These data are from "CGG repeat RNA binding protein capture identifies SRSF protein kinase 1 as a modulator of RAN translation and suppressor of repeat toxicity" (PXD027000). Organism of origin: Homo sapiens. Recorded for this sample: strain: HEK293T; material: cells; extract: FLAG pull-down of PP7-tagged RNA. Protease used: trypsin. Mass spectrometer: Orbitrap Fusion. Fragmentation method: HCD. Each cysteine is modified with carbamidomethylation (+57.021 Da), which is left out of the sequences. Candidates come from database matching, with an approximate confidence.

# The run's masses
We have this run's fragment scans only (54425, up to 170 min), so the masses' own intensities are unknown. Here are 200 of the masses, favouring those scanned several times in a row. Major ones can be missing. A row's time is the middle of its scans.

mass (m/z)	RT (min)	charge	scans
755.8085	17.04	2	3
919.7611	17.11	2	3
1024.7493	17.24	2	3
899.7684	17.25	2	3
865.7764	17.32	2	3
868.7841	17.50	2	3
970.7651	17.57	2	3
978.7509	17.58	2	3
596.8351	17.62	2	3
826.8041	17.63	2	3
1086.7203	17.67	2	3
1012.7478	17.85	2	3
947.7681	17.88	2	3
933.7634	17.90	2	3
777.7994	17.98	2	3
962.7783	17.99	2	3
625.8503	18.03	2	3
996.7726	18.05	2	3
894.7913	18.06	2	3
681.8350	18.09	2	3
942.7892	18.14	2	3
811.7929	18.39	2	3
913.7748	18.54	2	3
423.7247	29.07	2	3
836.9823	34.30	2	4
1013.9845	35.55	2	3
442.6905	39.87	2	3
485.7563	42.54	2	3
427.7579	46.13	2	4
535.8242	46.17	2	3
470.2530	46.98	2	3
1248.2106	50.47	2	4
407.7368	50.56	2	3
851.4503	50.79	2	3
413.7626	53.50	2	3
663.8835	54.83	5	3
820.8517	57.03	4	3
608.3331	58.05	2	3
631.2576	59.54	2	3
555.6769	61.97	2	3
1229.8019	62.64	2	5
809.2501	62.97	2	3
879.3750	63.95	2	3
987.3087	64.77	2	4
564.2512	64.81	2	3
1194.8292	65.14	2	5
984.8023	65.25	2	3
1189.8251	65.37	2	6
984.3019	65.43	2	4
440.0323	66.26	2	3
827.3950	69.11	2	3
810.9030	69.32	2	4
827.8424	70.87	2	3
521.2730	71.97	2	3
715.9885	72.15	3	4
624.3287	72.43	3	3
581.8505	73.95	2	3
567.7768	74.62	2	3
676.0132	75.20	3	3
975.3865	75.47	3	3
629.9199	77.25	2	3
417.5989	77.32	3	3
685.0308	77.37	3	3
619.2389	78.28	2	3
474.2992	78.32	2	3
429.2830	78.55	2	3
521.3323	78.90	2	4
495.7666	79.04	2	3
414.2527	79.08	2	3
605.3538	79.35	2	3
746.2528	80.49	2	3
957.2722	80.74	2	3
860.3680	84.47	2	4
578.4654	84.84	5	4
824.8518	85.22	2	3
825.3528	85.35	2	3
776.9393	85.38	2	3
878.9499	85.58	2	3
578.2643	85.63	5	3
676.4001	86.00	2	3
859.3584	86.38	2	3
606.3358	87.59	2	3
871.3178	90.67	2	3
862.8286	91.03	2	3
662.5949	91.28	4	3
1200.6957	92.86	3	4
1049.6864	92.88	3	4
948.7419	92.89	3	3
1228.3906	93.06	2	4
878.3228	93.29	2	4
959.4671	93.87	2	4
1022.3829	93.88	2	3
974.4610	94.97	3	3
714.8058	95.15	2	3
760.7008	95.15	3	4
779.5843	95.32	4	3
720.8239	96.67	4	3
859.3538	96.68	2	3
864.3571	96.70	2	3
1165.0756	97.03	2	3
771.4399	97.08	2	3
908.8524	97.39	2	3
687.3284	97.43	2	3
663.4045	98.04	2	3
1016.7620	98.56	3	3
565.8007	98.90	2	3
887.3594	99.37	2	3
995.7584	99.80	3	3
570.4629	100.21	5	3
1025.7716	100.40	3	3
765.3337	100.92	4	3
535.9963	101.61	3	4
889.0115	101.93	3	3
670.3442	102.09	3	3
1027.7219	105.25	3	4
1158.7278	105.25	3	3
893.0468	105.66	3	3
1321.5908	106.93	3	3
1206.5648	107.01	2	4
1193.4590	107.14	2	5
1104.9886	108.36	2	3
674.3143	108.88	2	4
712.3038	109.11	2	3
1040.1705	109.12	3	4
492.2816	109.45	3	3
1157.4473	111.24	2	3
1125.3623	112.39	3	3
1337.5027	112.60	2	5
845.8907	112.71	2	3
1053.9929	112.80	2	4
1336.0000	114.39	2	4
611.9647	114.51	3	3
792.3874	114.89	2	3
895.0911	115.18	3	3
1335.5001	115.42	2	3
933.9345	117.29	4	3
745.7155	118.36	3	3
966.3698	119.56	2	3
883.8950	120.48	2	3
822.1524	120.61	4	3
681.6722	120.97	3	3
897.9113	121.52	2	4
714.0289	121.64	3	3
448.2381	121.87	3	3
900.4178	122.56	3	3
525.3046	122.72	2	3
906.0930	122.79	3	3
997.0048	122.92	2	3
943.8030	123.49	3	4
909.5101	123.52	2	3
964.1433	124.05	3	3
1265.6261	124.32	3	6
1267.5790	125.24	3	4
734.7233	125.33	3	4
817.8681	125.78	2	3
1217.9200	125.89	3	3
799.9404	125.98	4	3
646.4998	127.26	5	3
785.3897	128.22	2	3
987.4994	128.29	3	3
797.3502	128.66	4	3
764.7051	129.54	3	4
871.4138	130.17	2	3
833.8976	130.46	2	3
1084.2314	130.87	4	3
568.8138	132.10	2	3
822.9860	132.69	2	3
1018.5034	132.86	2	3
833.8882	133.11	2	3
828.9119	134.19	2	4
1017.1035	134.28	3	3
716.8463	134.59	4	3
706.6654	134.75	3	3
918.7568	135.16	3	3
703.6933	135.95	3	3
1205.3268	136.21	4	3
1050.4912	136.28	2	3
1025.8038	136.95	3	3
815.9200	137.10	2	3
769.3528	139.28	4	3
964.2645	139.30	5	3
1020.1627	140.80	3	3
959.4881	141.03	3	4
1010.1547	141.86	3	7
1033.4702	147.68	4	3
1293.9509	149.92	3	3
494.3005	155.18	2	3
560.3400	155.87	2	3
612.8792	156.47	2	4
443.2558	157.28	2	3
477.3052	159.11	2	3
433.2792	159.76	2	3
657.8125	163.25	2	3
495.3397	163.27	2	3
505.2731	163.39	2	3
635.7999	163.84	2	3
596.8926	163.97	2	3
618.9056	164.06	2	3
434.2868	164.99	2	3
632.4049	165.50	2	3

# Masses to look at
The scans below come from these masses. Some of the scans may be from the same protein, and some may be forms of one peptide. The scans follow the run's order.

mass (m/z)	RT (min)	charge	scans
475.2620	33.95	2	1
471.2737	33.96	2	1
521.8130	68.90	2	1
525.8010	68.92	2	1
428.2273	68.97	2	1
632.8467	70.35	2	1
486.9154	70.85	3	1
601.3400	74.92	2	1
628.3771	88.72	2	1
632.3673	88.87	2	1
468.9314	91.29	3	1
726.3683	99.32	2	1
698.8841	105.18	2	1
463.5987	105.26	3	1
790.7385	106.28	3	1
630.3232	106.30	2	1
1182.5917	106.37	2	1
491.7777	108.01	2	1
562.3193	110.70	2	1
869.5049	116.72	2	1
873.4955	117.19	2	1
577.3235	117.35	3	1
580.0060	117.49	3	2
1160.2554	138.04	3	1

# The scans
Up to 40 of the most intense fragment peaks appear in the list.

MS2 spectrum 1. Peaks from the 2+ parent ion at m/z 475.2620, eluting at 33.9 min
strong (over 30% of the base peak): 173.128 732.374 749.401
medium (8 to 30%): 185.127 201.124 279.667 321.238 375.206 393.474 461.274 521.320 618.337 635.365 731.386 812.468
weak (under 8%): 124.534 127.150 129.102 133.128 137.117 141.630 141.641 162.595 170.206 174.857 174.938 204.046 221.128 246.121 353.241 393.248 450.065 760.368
Ions assigned: a_2 = 173.13, y_1 = 185.13, b_2 = 201.12, y_2 = 321.24, y_6^2 = 375.21, y_4 = 521.32, y_5-NH3 = 618.34, y_5 = 635.37, y_6-H2O = 731.39, y_6-NH3 = 732.37, y_6 = 749.40
Top candidate: SINNAEK[+8.0142]R[+10.0083] [high]
From: Small ribosomal subunit protein uS8 (RPS15A, P62244)

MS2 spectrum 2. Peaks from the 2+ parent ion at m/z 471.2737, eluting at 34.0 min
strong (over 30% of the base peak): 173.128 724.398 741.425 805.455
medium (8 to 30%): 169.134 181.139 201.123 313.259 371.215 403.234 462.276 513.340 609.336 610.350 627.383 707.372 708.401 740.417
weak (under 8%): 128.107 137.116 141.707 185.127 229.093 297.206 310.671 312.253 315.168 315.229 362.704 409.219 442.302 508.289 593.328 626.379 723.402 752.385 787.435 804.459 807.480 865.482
Against scan 1, this peptide measures about 7.98 Da lighter. Recurring here: scan 1's b_2. Moved by the same mass, divided by the ion's charge: that scan's y_2 to 313.26, y_4 to 513.34, y_5 to 627.38, y_6 to 741.43, y_6^2 to 371.22.
Ions assigned: a_2 = 173.13, y_1 = 181.14, b_2 = 201.12, NN internal = 229.09, y_2 = 313.26, b_3 = 315.17, y_6-NH3^2 = 362.70, y_6^2 = 371.22, y_3 = 442.30, y_4 = 513.34, y_5-NH3 = 610.35, y_5 = 627.38, y_6-NH3 = 724.40, y_6 = 741.43
Top candidate: SINNAEK[+4.0251]R[+6.0201] [high]
From: Small ribosomal subunit protein uS8 (RPS15A, P62244)

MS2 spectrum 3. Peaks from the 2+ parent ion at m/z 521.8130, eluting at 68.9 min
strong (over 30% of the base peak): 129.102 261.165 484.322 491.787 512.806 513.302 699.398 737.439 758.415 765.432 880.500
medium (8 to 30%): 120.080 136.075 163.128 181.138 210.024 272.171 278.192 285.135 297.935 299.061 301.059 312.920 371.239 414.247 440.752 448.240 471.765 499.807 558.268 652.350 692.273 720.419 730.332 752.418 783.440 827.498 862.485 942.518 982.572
Ions assigned: immonium F = 120.08, y_1-H2O = 163.13, y_1 = 181.14, y_2-NH3 = 261.17, y_2 = 278.19, y_8^2 = 440.75, precursor-H2O^2 = 512.81, precursor-NH3^2 = 513.30, b_6 = 652.35, a_7 = 737.44, b_7 = 765.43, y_7 = 783.44, b_8 = 862.49, y_8 = 880.50
Top candidate: R[+6.0201]PSTFGIPR[+6.0201] [high]
From: General transcription factor II-I (GTF2I, P78347)

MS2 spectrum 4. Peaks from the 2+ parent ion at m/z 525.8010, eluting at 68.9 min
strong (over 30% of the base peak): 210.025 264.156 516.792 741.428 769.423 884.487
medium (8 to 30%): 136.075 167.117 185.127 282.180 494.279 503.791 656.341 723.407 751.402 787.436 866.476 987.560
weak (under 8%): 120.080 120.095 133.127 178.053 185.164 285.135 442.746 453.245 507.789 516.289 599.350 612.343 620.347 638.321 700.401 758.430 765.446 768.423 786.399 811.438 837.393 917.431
Ions assigned: immonium F = 120.08, y_1-H2O = 167.12, y_1 = 185.13, y_2 = 282.18, y_8^2 = 442.75, precursor-H2O^2 = 516.79, y_5 = 599.35, b_6 = 656.34, y_6 = 700.40, a_7 = 741.43, b_7 = 769.42, y_7 = 787.44, b_8 = 866.48, y_8 = 884.49
Top candidate: R[+10.0083]PSTFGIPR[+10.0083] [high]
From: General transcription factor II-I (GTF2I, P78347)

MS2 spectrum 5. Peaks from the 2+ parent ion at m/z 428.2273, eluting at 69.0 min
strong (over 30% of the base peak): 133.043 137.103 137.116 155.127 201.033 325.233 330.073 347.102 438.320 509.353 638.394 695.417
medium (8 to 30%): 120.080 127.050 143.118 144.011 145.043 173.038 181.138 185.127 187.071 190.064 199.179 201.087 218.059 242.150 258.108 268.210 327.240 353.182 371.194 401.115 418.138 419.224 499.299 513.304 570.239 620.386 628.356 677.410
Ions assigned: a_1 = 133.04, y_1-H2O = 137.12, y_1 = 155.13, AL internal = 185.13, GE internal = 187.07, a_2 = 190.06, EA internal = 201.09, b_2 = 218.06, ALG internal = 242.15, GEA internal = 258.11, y_2 = 268.21, y_3 = 325.23, b_3 = 347.10, GEAL internal = 371.19, b_4 = 418.14, precursor-H2O^2 = 419.22, y_4 = 438.32, y_5 = 509.35, b_6-H2O = 570.24, y_6-H2O = 620.39, y_6 = 638.39, y_7-H2O = 677.41, y_7 = 695.42
Top candidate: CGEALGLK[+8.0142] [high]
From: General transcription factor II-I (GTF2I, P78347)

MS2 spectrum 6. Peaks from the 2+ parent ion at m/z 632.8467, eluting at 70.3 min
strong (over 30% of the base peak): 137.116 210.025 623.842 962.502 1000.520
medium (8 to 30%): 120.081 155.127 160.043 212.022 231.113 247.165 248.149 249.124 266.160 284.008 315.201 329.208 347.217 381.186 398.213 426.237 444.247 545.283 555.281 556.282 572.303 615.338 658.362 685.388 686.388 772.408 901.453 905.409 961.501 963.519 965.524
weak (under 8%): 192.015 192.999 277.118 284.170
Ions assigned: immonium F = 120.08, y_1-H2O = 137.12, y_1 = 155.13, b_2-H2O = 247.17, b_2-NH3 = 248.15, y_2-H2O = 266.16, y_2 = 284.17, b_3-NH3 = 347.22, y_3-NH3 = 381.19, y_3 = 398.21, y_4 = 545.28, precursor-H2O^2 = 623.84, y_5 = 658.36, y_6 = 772.41, y_7 = 901.45, b_8-H2O = 963.52, y_8 = 1000.52
Top candidate: QK[+8.0142]VENLFNEK[+8.0142] [high]
From: General transcription factor II-I (GTF2I, P78347)

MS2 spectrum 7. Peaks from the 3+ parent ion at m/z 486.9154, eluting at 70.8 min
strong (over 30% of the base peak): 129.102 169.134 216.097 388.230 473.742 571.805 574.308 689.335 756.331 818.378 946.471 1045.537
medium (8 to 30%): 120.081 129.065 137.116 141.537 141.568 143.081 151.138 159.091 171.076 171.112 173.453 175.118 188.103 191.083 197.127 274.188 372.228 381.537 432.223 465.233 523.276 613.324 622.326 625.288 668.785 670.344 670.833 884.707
Ions assigned: immonium W = 159.09, PV-CO internal = 169.13, y_1 = 175.12, a_2 = 188.10, PV internal = 197.13, b_2 = 216.10, y_2 = 274.19, y_9^3 = 381.54, y_3 = 388.23, y_7-NH3^2 = 465.23, y_7^2 = 473.74, y_8^2 = 523.28, y_9^2 = 571.81, y_4 = 574.31, y_10-H2O^2 = 613.32, y_10^2 = 622.33, y_11-H2O^2 = 670.34, y_11-NH3^2 = 670.83, y_5 = 689.34, y_6 = 818.38, y_7 = 946.47, y_8 = 1045.54
Top candidate: TNTPVKEDWNVR [high]
From: General transcription factor II-I (GTF2I, P78347)

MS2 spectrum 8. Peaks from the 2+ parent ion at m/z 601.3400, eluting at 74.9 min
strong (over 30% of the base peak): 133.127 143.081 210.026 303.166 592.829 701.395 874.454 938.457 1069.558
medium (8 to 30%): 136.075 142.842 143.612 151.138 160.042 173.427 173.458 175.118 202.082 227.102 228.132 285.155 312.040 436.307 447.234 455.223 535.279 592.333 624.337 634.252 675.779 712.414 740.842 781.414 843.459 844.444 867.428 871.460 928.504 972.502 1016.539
Ions assigned: y_1-H2O = 133.13, y_1 = 151.14, y_4 = 436.31, y_9^2 = 535.28, precursor-H2O^2 = 592.33, precursor-NH3^2 = 592.83, PEMFE internal = 634.25, y_6 = 712.41, y_7 = 843.46, b_7 = 867.43, b_8 = 938.46, y_8 = 972.50, y_9 = 1069.56
Top candidate: K[+4.0251]PEMFETAIK[+4.0251] [high]
From: General transcription factor II-I (GTF2I, P78347)

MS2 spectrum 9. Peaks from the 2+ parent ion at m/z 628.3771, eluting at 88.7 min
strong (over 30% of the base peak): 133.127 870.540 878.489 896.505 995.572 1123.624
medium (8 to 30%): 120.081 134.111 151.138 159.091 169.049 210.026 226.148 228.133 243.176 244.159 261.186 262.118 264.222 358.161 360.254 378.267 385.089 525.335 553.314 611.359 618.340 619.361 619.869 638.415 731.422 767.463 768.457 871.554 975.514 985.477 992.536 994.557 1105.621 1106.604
Ions assigned: immonium F = 120.08, y_1-H2O = 133.13, y_1-NH3 = 134.11, y_1 = 151.14, QV internal = 228.13, b_2-H2O = 243.18, b_2-NH3 = 244.16, b_2 = 261.19, FN internal = 262.12, y_2 = 264.22, VEE internal = 358.16, b_3 = 360.25, y_3 = 378.27, y_4 = 525.34, b_9^2 = 553.31, b_5 = 618.34, precursor-NH3^2 = 619.87, y_5 = 638.42, b_6 = 731.42, y_6 = 767.46, b_7 = 878.49, y_7 = 896.51, b_8-NH3 = 975.51, b_8 = 992.54, y_8 = 995.57, b_9 = 1105.62, y_9-NH3 = 1106.60, y_9 = 1123.62
Top candidate: K[+4.0251]QVEEIFNLK[+4.0251] [high]
From: General transcription factor II-I (GTF2I, P78347)

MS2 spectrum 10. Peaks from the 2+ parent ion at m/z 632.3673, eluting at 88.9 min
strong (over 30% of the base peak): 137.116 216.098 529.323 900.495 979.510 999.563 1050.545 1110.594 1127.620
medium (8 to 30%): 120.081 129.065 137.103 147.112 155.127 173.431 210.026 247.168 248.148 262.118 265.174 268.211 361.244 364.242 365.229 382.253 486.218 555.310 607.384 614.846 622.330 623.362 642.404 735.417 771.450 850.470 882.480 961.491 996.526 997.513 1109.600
Ions assigned: immonium F = 120.08, y_1-H2O = 137.12, y_1 = 155.13, b_2-H2O = 247.17, b_2-NH3 = 248.15, FN internal = 262.12, b_2 = 265.17, y_2 = 268.21, b_3 = 364.24, y_3-NH3 = 365.23, y_3 = 382.25, QVEE internal = 486.22, y_4 = 529.32, b_9^2 = 555.31, b_5 = 622.33, precursor-H2O^2 = 623.36, y_5 = 642.40, b_6 = 735.42, y_6 = 771.45, b_7 = 882.48, y_7 = 900.50, b_8-NH3 = 979.51, b_8 = 996.53, y_8 = 999.56, b_9 = 1109.60, y_9-NH3 = 1110.59, y_9 = 1127.62
Top candidate: K[+8.0142]QVEEIFNLK[+8.0142] [high]
From: General transcription factor II-I (GTF2I, P78347)

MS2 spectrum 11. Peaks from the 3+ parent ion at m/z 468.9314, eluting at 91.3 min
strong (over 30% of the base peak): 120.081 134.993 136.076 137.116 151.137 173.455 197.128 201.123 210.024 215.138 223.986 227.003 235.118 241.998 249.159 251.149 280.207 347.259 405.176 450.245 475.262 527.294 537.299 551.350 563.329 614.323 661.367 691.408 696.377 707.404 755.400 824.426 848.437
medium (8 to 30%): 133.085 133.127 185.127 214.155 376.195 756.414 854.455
Ions assigned: immonium F = 120.08, y_1-H2O = 133.13, y_1 = 151.14, y_3 = 347.26, FGEA internal = 405.18, b_5 = 537.30, y_5 = 551.35, y_7-CH4SO = 691.41, b_7 = 707.40, y_7 = 755.40, b_8 = 854.46
Top candidate: K[+4.0251]FGEAIGM[+15.9949]GFPVK[+4.0251] [high]
From: General transcription factor II-I (GTF2I, P78347)

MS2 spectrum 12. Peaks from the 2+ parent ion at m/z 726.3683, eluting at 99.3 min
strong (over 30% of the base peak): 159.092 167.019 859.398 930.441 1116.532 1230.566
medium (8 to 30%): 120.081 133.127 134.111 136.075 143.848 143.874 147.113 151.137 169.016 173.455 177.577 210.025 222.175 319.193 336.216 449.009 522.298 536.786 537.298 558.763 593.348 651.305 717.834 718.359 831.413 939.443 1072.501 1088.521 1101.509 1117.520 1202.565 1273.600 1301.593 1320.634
Ions assigned: immonium F = 120.08, y_1-H2O = 133.13, y_1-NH3 = 134.11, y_1 = 151.14, immonium W = 159.09, y_2 = 222.18, y_3-NH3 = 319.19, y_3 = 336.22, y_4 = 522.30, b_9^2 = 558.76, b_11^2 = 651.31, a_7 = 831.41, b_7 = 859.40, b_8 = 930.44, y_8-NH3 = 939.44, a_9 = 1088.52, b_9 = 1116.53, a_10 = 1202.57, b_10 = 1230.57, a_11 = 1273.60, b_11 = 1301.59
Top candidate: GR[+6.0201]EFSFEAWNAK[+4.0251] [medium]
From: General transcription factor II-I (GTF2I, P78347), if the peptide is right

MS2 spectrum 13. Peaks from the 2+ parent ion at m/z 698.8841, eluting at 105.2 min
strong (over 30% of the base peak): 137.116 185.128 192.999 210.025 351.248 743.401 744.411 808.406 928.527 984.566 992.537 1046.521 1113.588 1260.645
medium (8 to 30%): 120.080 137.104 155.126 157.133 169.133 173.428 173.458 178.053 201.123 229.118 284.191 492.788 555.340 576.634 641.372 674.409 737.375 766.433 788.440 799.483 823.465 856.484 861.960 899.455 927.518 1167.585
Ions assigned: immonium F = 120.08, y_1-H2O = 137.12, y_1 = 155.13, y_3 = 351.25, y_5 = 555.34, y_7 = 743.40, y_8 = 856.48, b_9 = 899.46, y_9 = 927.52, b_10 = 1046.52, y_11 = 1113.59, y_12 = 1260.65
Top candidate: K[+8.0142]FGEAIGMGFPVK[+8.0142] [high]
From: General transcription factor II-I (GTF2I, P78347)

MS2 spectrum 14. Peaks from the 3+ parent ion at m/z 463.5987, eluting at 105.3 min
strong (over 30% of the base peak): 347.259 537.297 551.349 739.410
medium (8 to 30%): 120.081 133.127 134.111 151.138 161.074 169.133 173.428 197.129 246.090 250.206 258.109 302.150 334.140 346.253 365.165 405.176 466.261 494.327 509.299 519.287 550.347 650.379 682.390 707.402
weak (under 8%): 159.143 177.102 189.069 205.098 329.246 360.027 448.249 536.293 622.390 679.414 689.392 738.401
Against scan 11, this peptide measures about 16.00 Da lighter. The peaks in common include that scan's b_5, b_7, y_1, y_3 and y_5. Moved by the same mass: that scan's y_7 to 739.41.
Ions assigned: immonium F = 120.08, y_1-H2O = 133.13, y_1-NH3 = 134.11, y_1 = 151.14, GM-CO internal = 161.07, PV-CO internal = 169.13, FG-CO internal = 177.10, GM internal = 189.07, PV internal = 197.13, FG internal = 205.10, GMG internal = 246.09, y_2 = 250.21, GEA internal = 258.11, GFP internal = 302.15, y_3-H2O = 329.25, FGE internal = 334.14, y_3 = 347.26, FGEA internal = 405.18, b_4-H2O = 448.25, b_4 = 466.26, y_4 = 494.33, a_5 = 509.30, b_5-H2O = 519.29, b_5 = 537.30, y_5 = 551.35, a_6 = 622.39, b_6 = 650.38, y_6 = 682.39, b_7-H2O = 689.39, b_7 = 707.40, y_7 = 739.41
Top candidate: K[+4.0251]FGEAIGMGFPVK[+4.0251] [high]
From: General transcription factor II-I (GTF2I, P78347)

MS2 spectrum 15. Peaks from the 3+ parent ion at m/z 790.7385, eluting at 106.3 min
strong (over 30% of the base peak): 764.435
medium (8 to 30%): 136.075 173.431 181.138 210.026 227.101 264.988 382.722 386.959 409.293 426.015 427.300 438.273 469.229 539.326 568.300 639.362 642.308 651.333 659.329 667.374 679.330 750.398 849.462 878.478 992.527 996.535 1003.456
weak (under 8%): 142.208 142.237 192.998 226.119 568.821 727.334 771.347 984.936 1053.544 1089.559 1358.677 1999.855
Ions assigned: y_1 = 181.14, PQ internal = 226.12, PE internal = 227.10, y_7^2 = 382.72, y_4 = 438.27, PEIE internal = 469.23, y_5 = 539.33, b_5 = 568.30, y_12^2 = 659.33, b_6 = 667.37, y_13-NH3^2 = 679.33, b_7-H2O = 750.40, y_7 = 764.44, b_8-H2O = 849.46, y_8 = 878.48, y_9 = 992.53, b_9 = 996.54, b_10 = 1053.54, y_10-NH3 = 1089.56
Top candidate: VPEIEVTVEGPNNNNPQTSAVR[+6.0201] [fairly high]
From: General transcription factor II-I (GTF2I, P78347)

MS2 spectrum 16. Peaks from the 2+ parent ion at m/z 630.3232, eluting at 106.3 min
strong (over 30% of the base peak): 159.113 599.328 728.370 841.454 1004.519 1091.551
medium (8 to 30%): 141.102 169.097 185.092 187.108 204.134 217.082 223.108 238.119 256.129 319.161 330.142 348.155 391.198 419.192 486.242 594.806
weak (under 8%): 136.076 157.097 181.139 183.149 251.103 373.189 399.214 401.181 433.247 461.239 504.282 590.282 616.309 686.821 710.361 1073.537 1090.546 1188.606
Ions assigned: immonium Y = 136.08, a_2 = 141.10, PS-CO internal = 157.10, b_2 = 169.10, y_1 = 181.14, PS internal = 185.09, SY-CO internal = 223.11, b_3-H2O = 238.12, SY internal = 251.10, b_3 = 256.13, PSY-H2O internal = 330.14, PSY internal = 348.16, a_4 = 391.20, y_3 = 399.21, b_4-H2O = 401.18, b_4 = 419.19, PSYL internal = 461.24, y_4 = 486.24, PSYLE internal = 590.28, y_10^2 = 594.81, y_5 = 599.33, y_6-H2O = 710.36, y_6 = 728.37, y_7 = 841.45, y_8 = 1004.52, y_9-H2O = 1073.54, y_9 = 1091.55, y_10 = 1188.61
Top candidate: APSYLEISSMR[+6.0201] [high]
From: General transcription factor II-I (GTF2I, P78347)

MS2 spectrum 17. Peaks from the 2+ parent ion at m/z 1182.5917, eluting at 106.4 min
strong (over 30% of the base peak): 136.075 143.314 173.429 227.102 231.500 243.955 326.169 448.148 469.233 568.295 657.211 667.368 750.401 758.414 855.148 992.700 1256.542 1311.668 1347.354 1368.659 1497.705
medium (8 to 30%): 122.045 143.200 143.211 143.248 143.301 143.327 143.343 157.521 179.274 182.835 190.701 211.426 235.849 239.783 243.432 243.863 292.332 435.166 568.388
Relative to scan 15, the neutral mass is about 6.02 Da lighter. Shared peaks include scan 15's b_5 and b_6. Shifted by that mass: scan 15's y_7 to 758.41.
Ions assigned: b_3 = 326.17, b_5 = 568.30, b_6 = 667.37, b_7-H2O = 750.40, y_7 = 758.41, y_13 = 1368.66, y_14 = 1497.71
Top candidate: VPEIEVTVEGPNNNNPQTSAVR [fairly high]
From: General transcription factor II-I (GTF2I, P78347)

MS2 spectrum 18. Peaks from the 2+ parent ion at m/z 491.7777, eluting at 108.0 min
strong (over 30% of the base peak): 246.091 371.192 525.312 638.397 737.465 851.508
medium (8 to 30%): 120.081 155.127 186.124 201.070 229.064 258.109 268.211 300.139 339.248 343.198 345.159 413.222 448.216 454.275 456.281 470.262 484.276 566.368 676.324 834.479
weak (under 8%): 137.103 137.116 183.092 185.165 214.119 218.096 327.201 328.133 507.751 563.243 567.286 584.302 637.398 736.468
Ions assigned: y_1-H2O = 137.12, y_1 = 155.13, NV-CO internal = 186.12, NV internal = 214.12, a_2 = 218.10, b_2-NH3 = 229.06, b_2 = 246.09, ADA internal = 258.11, y_2 = 268.21, NVL internal = 327.20, b_3-NH3 = 328.13, y_3 = 339.25, b_3 = 345.16, LADA internal = 371.19, y_4 = 454.28, y_5 = 525.31, y_6 = 638.40, y_7 = 737.47, y_8-NH3 = 834.48, y_8 = 851.51
Top candidate: MNVLADALK[+8.0142] [high]
From: Small ribosomal subunit protein uS8 (RPS15A, P62244)

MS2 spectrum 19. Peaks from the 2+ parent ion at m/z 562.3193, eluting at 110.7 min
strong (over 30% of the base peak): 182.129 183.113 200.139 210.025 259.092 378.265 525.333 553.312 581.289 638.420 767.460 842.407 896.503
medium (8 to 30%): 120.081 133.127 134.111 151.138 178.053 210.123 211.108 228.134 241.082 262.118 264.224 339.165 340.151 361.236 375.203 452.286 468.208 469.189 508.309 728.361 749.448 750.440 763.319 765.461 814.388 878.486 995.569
Compared with scan 9, the neutral mass is about 132.12 Da lighter. Recurring here: that scan's y_1, y_2, y_3, y_4, y_5, y_6, y_7 and y_8. Shifted by that mass: scan 9's b_3 to 228.13 (b_2 here).
Ions assigned: immonium F = 120.08, y_1-H2O = 133.13, y_1-NH3 = 134.11, y_1 = 151.14, a_2 = 200.14, b_2-H2O = 210.12, b_2-NH3 = 211.11, b_2 = 228.13, EE-H2O internal = 241.08, EE internal = 259.09, FN internal = 262.12, y_2 = 264.22, b_3-H2O = 339.17, b_3-NH3 = 340.15, y_3-NH3 = 361.24, IFN internal = 375.20, y_3 = 378.27, b_4-H2O = 468.21, b_4-NH3 = 469.19, y_4-NH3 = 508.31, y_4 = 525.33, precursor-H2O^2 = 553.31, b_5-H2O = 581.29, y_5 = 638.42, b_6-H2O = 728.36, y_6-H2O = 749.45, y_6-NH3 = 750.44, y_6 = 767.46, b_7-H2O = 842.41, y_7-H2O = 878.49, y_7 = 896.50, y_8 = 995.57
Top candidate: QVEEIFNLK[+4.0251] [high]
From: General transcription factor II-I (GTF2I, P78347)

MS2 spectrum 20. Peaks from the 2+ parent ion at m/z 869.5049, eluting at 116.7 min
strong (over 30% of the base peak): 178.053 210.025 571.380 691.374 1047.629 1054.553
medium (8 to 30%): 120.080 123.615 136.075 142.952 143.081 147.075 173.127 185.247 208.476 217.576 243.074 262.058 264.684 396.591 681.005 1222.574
Ions assigned: immonium Y = 136.08, b_5 = 571.38, y_7 = 691.37, b_9 = 1047.63, y_10 = 1054.55
Top candidate: K[+4.0251]PELVISYLPPGMASK[+4.0251] [low]
From: General transcription factor II-I (GTF2I, P78347), if the peptide is right

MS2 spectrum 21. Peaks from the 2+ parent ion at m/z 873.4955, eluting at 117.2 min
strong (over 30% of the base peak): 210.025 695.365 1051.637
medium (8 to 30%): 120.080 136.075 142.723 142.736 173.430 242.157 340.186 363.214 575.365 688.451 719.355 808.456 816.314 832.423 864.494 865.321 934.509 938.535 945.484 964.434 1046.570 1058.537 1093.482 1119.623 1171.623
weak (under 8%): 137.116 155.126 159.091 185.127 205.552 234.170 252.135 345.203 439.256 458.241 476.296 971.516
Ions assigned: immonium Y = 136.08, y_1-H2O = 137.12, y_1 = 155.13, b_2 = 234.17, y_2 = 242.16, PPG internal = 252.14, PEL internal = 340.19, b_3-H2O = 345.20, b_3 = 363.21, PELV internal = 439.26, b_4 = 476.30, b_5 = 575.37, b_6 = 688.45, y_7 = 695.37, y_8 = 808.46, precursor-H2O^2 = 864.49, b_8 = 938.54, y_9 = 971.52, b_9 = 1051.64, y_10 = 1058.54, y_11 = 1171.62
Top candidate: K[+8.0142]PELVISYLPPGMASK[+8.0142] [high]
From: General transcription factor II-I (GTF2I, P78347)

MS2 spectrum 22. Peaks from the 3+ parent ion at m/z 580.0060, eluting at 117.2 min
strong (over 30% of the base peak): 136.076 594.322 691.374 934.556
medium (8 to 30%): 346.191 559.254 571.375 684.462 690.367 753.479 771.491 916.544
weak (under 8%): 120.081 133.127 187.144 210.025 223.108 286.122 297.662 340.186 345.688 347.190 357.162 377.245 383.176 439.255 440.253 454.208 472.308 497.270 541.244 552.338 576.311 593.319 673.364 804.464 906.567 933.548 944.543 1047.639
Ions assigned: y_1-H2O = 133.13, immonium Y = 136.08, PGM internal = 286.12, y_6^2 = 297.66, PEL internal = 340.19, y_7^2 = 346.19, PGMA internal = 357.16, b_7-H2O^2 = 377.25, PPGM internal = 383.18, PELV internal = 439.26, y_4 = 440.25, b_4 = 472.31, y_5 = 497.27, PPGMAS internal = 541.24, PELVI internal = 552.34, b_5 = 571.38, y_6-H2O = 576.31, y_6 = 594.32, y_7-H2O = 673.36, b_6 = 684.46, y_7 = 691.37, b_7-H2O = 753.48, b_7 = 771.49, y_8 = 804.46, a_8 = 906.57, b_8-H2O = 916.54, b_8 = 934.56, b_9 = 1047.64
Top candidate: K[+4.0251]PELVISYLPPGMASK[+4.0251] [high]
From: General transcription factor II-I (GTF2I, P78347)

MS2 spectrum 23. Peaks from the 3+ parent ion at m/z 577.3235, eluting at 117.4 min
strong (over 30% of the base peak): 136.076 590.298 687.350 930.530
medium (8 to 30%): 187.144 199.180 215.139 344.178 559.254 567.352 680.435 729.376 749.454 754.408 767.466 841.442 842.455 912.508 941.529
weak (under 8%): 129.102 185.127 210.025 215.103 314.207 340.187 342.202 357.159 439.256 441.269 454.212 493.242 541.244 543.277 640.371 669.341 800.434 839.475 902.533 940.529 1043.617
Ions assigned: y_1-H2O = 129.10, immonium Y = 136.08, PEL internal = 340.19, ELV internal = 342.20, y_7^2 = 344.18, PGMA internal = 357.16, PELV internal = 439.26, PPGMA internal = 454.21, y_5 = 493.24, PPGMAS internal = 541.24, b_5 = 567.35, y_6 = 590.30, y_7-H2O = 669.34, b_6 = 680.44, y_7 = 687.35, b_7-H2O = 749.45, b_7 = 767.47, y_8 = 800.43, a_8 = 902.53, b_8 = 930.53, b_9 = 1043.62
Top candidate: KPELVISYLPPGMASK [fairly high]
From: General transcription factor II-I (GTF2I, P78347)

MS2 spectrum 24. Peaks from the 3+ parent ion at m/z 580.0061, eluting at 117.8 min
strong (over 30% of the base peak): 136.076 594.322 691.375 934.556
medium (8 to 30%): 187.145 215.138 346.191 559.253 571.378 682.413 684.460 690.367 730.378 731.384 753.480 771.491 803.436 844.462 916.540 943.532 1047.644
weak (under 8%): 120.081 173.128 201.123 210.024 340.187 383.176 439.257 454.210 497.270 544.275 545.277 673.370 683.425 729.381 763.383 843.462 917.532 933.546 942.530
Same precursor as scan 22. The peaks in common include that scan's b_6, b_7, b_8, b_9, y_5, y_6, y_7 and y_7^2.
Ions assigned: immonium Y = 136.08, IS-CO internal = 173.13, IS internal = 201.12, PEL internal = 340.19, y_7^2 = 346.19, PPGM internal = 383.18, PELV internal = 439.26, PPGMA internal = 454.21, y_5 = 497.27, b_5 = 571.38, y_6 = 594.32, y_7-H2O = 673.37, b_6 = 684.46, y_7 = 691.38, b_7-H2O = 753.48, b_7 = 771.49, b_8-H2O = 916.54, b_8-NH3 = 917.53, b_8 = 934.56, b_9 = 1047.64
Top candidate: K[+4.0251]PELVISYLPPGMASK[+4.0251] [high]
From: General transcription factor II-I (GTF2I, P78347)

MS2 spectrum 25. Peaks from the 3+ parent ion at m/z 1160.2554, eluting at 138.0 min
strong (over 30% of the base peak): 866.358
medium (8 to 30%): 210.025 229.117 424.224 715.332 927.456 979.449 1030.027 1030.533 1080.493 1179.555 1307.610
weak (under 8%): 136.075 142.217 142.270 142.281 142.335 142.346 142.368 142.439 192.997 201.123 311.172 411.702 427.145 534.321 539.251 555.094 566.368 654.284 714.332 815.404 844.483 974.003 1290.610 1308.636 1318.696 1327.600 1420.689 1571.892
Ions assigned: VT internal = 201.12, VE internal = 229.12, PNV internal = 311.17, y_3 = 424.22, b_5 = 534.32, y_4 = 539.25, y_5 = 654.28, y_14-H2O^2 = 815.40, b_8 = 844.48, y_7 = 866.36, y_8 = 979.45, b_20^2 = 1030.03, b_20^2 iso1 = 1030.53, y_9 = 1080.49, y_10 = 1179.56, y_11-NH3 = 1290.61, y_11 = 1307.61, b_13 = 1318.70, y_12 = 1420.69
Top candidate: K[+4.0251]INSSPNVNTTASGVEDLNIIQVTIPDDDNER[+6.0201] [fairly high]
From: General transcription factor II-I (GTF2I, P78347)

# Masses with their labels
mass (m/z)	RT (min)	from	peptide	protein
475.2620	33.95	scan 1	SINNAEK[+8.0142]R[+10.0083]	RPS15A
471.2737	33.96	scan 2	SINNAEK[+4.0251]R[+6.0201]	RPS15A
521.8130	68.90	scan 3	R[+6.0201]PSTFGIPR[+6.0201]	GTF2I
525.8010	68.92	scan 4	R[+10.0083]PSTFGIPR[+10.0083]	GTF2I
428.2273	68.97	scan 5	CGEALGLK[+8.0142]	GTF2I
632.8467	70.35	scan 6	QK[+8.0142]VENLFNEK[+8.0142]	GTF2I
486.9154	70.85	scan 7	TNTPVKEDWNVR	GTF2I
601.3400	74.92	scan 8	K[+4.0251]PEMFETAIK[+4.0251]	GTF2I
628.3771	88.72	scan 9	K[+4.0251]QVEEIFNLK[+4.0251]	GTF2I
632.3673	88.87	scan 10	K[+8.0142]QVEEIFNLK[+8.0142]	GTF2I
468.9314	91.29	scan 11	K[+4.0251]FGEAIGM[+15.9949]GFPVK[+4.0251]	GTF2I
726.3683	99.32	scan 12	GR[+6.0201]EFSFEAWNAK[+4.0251] (uncertain)	GTF2I, if the peptide is right
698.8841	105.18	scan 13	K[+8.0142]FGEAIGMGFPVK[+8.0142]	GTF2I
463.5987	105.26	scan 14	K[+4.0251]FGEAIGMGFPVK[+4.0251]	GTF2I
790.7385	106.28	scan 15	VPEIEVTVEGPNNNNPQTSAVR[+6.0201]	GTF2I
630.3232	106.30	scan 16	APSYLEISSMR[+6.0201]	GTF2I
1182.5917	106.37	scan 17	VPEIEVTVEGPNNNNPQTSAVR	GTF2I
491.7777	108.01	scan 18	MNVLADALK[+8.0142]	RPS15A
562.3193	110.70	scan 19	QVEEIFNLK[+4.0251]	GTF2I
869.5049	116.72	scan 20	K[+4.0251]PELVISYLPPGMASK[+4.0251] (uncertain)	GTF2I, if the peptide is right
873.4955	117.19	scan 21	K[+8.0142]PELVISYLPPGMASK[+8.0142]	GTF2I
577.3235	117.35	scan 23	KPELVISYLPPGMASK	GTF2I
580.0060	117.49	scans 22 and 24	K[+4.0251]PELVISYLPPGMASK[+4.0251]	GTF2I
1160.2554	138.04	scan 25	K[+4.0251]INSSPNVNTTASGVEDLNIIQVTIPDDDNER[+6.0201]	GTF2I

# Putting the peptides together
- Scans 1, 2 and 18: 2 peptides of Small ribosomal subunit protein uS8 (RPS15A, P62244). These scans cover residues 4-20 of its 130 residues.
- Scans 3, 4, 5, 6, 7, 8, 9, 10, 11, 13, 14, 15, 16, 17, 19, 21, 22, 23, 24 and 25: 12 peptides of General transcription factor II-I (GTF2I, P78347). These scans cover residues 556-567, 573-582, 645-660, 681-702, 735-752, 782-790, 807-816, 827-858, 879-891 and 917-927 of its 998 residues. Scans 12 and 20 may belong here too.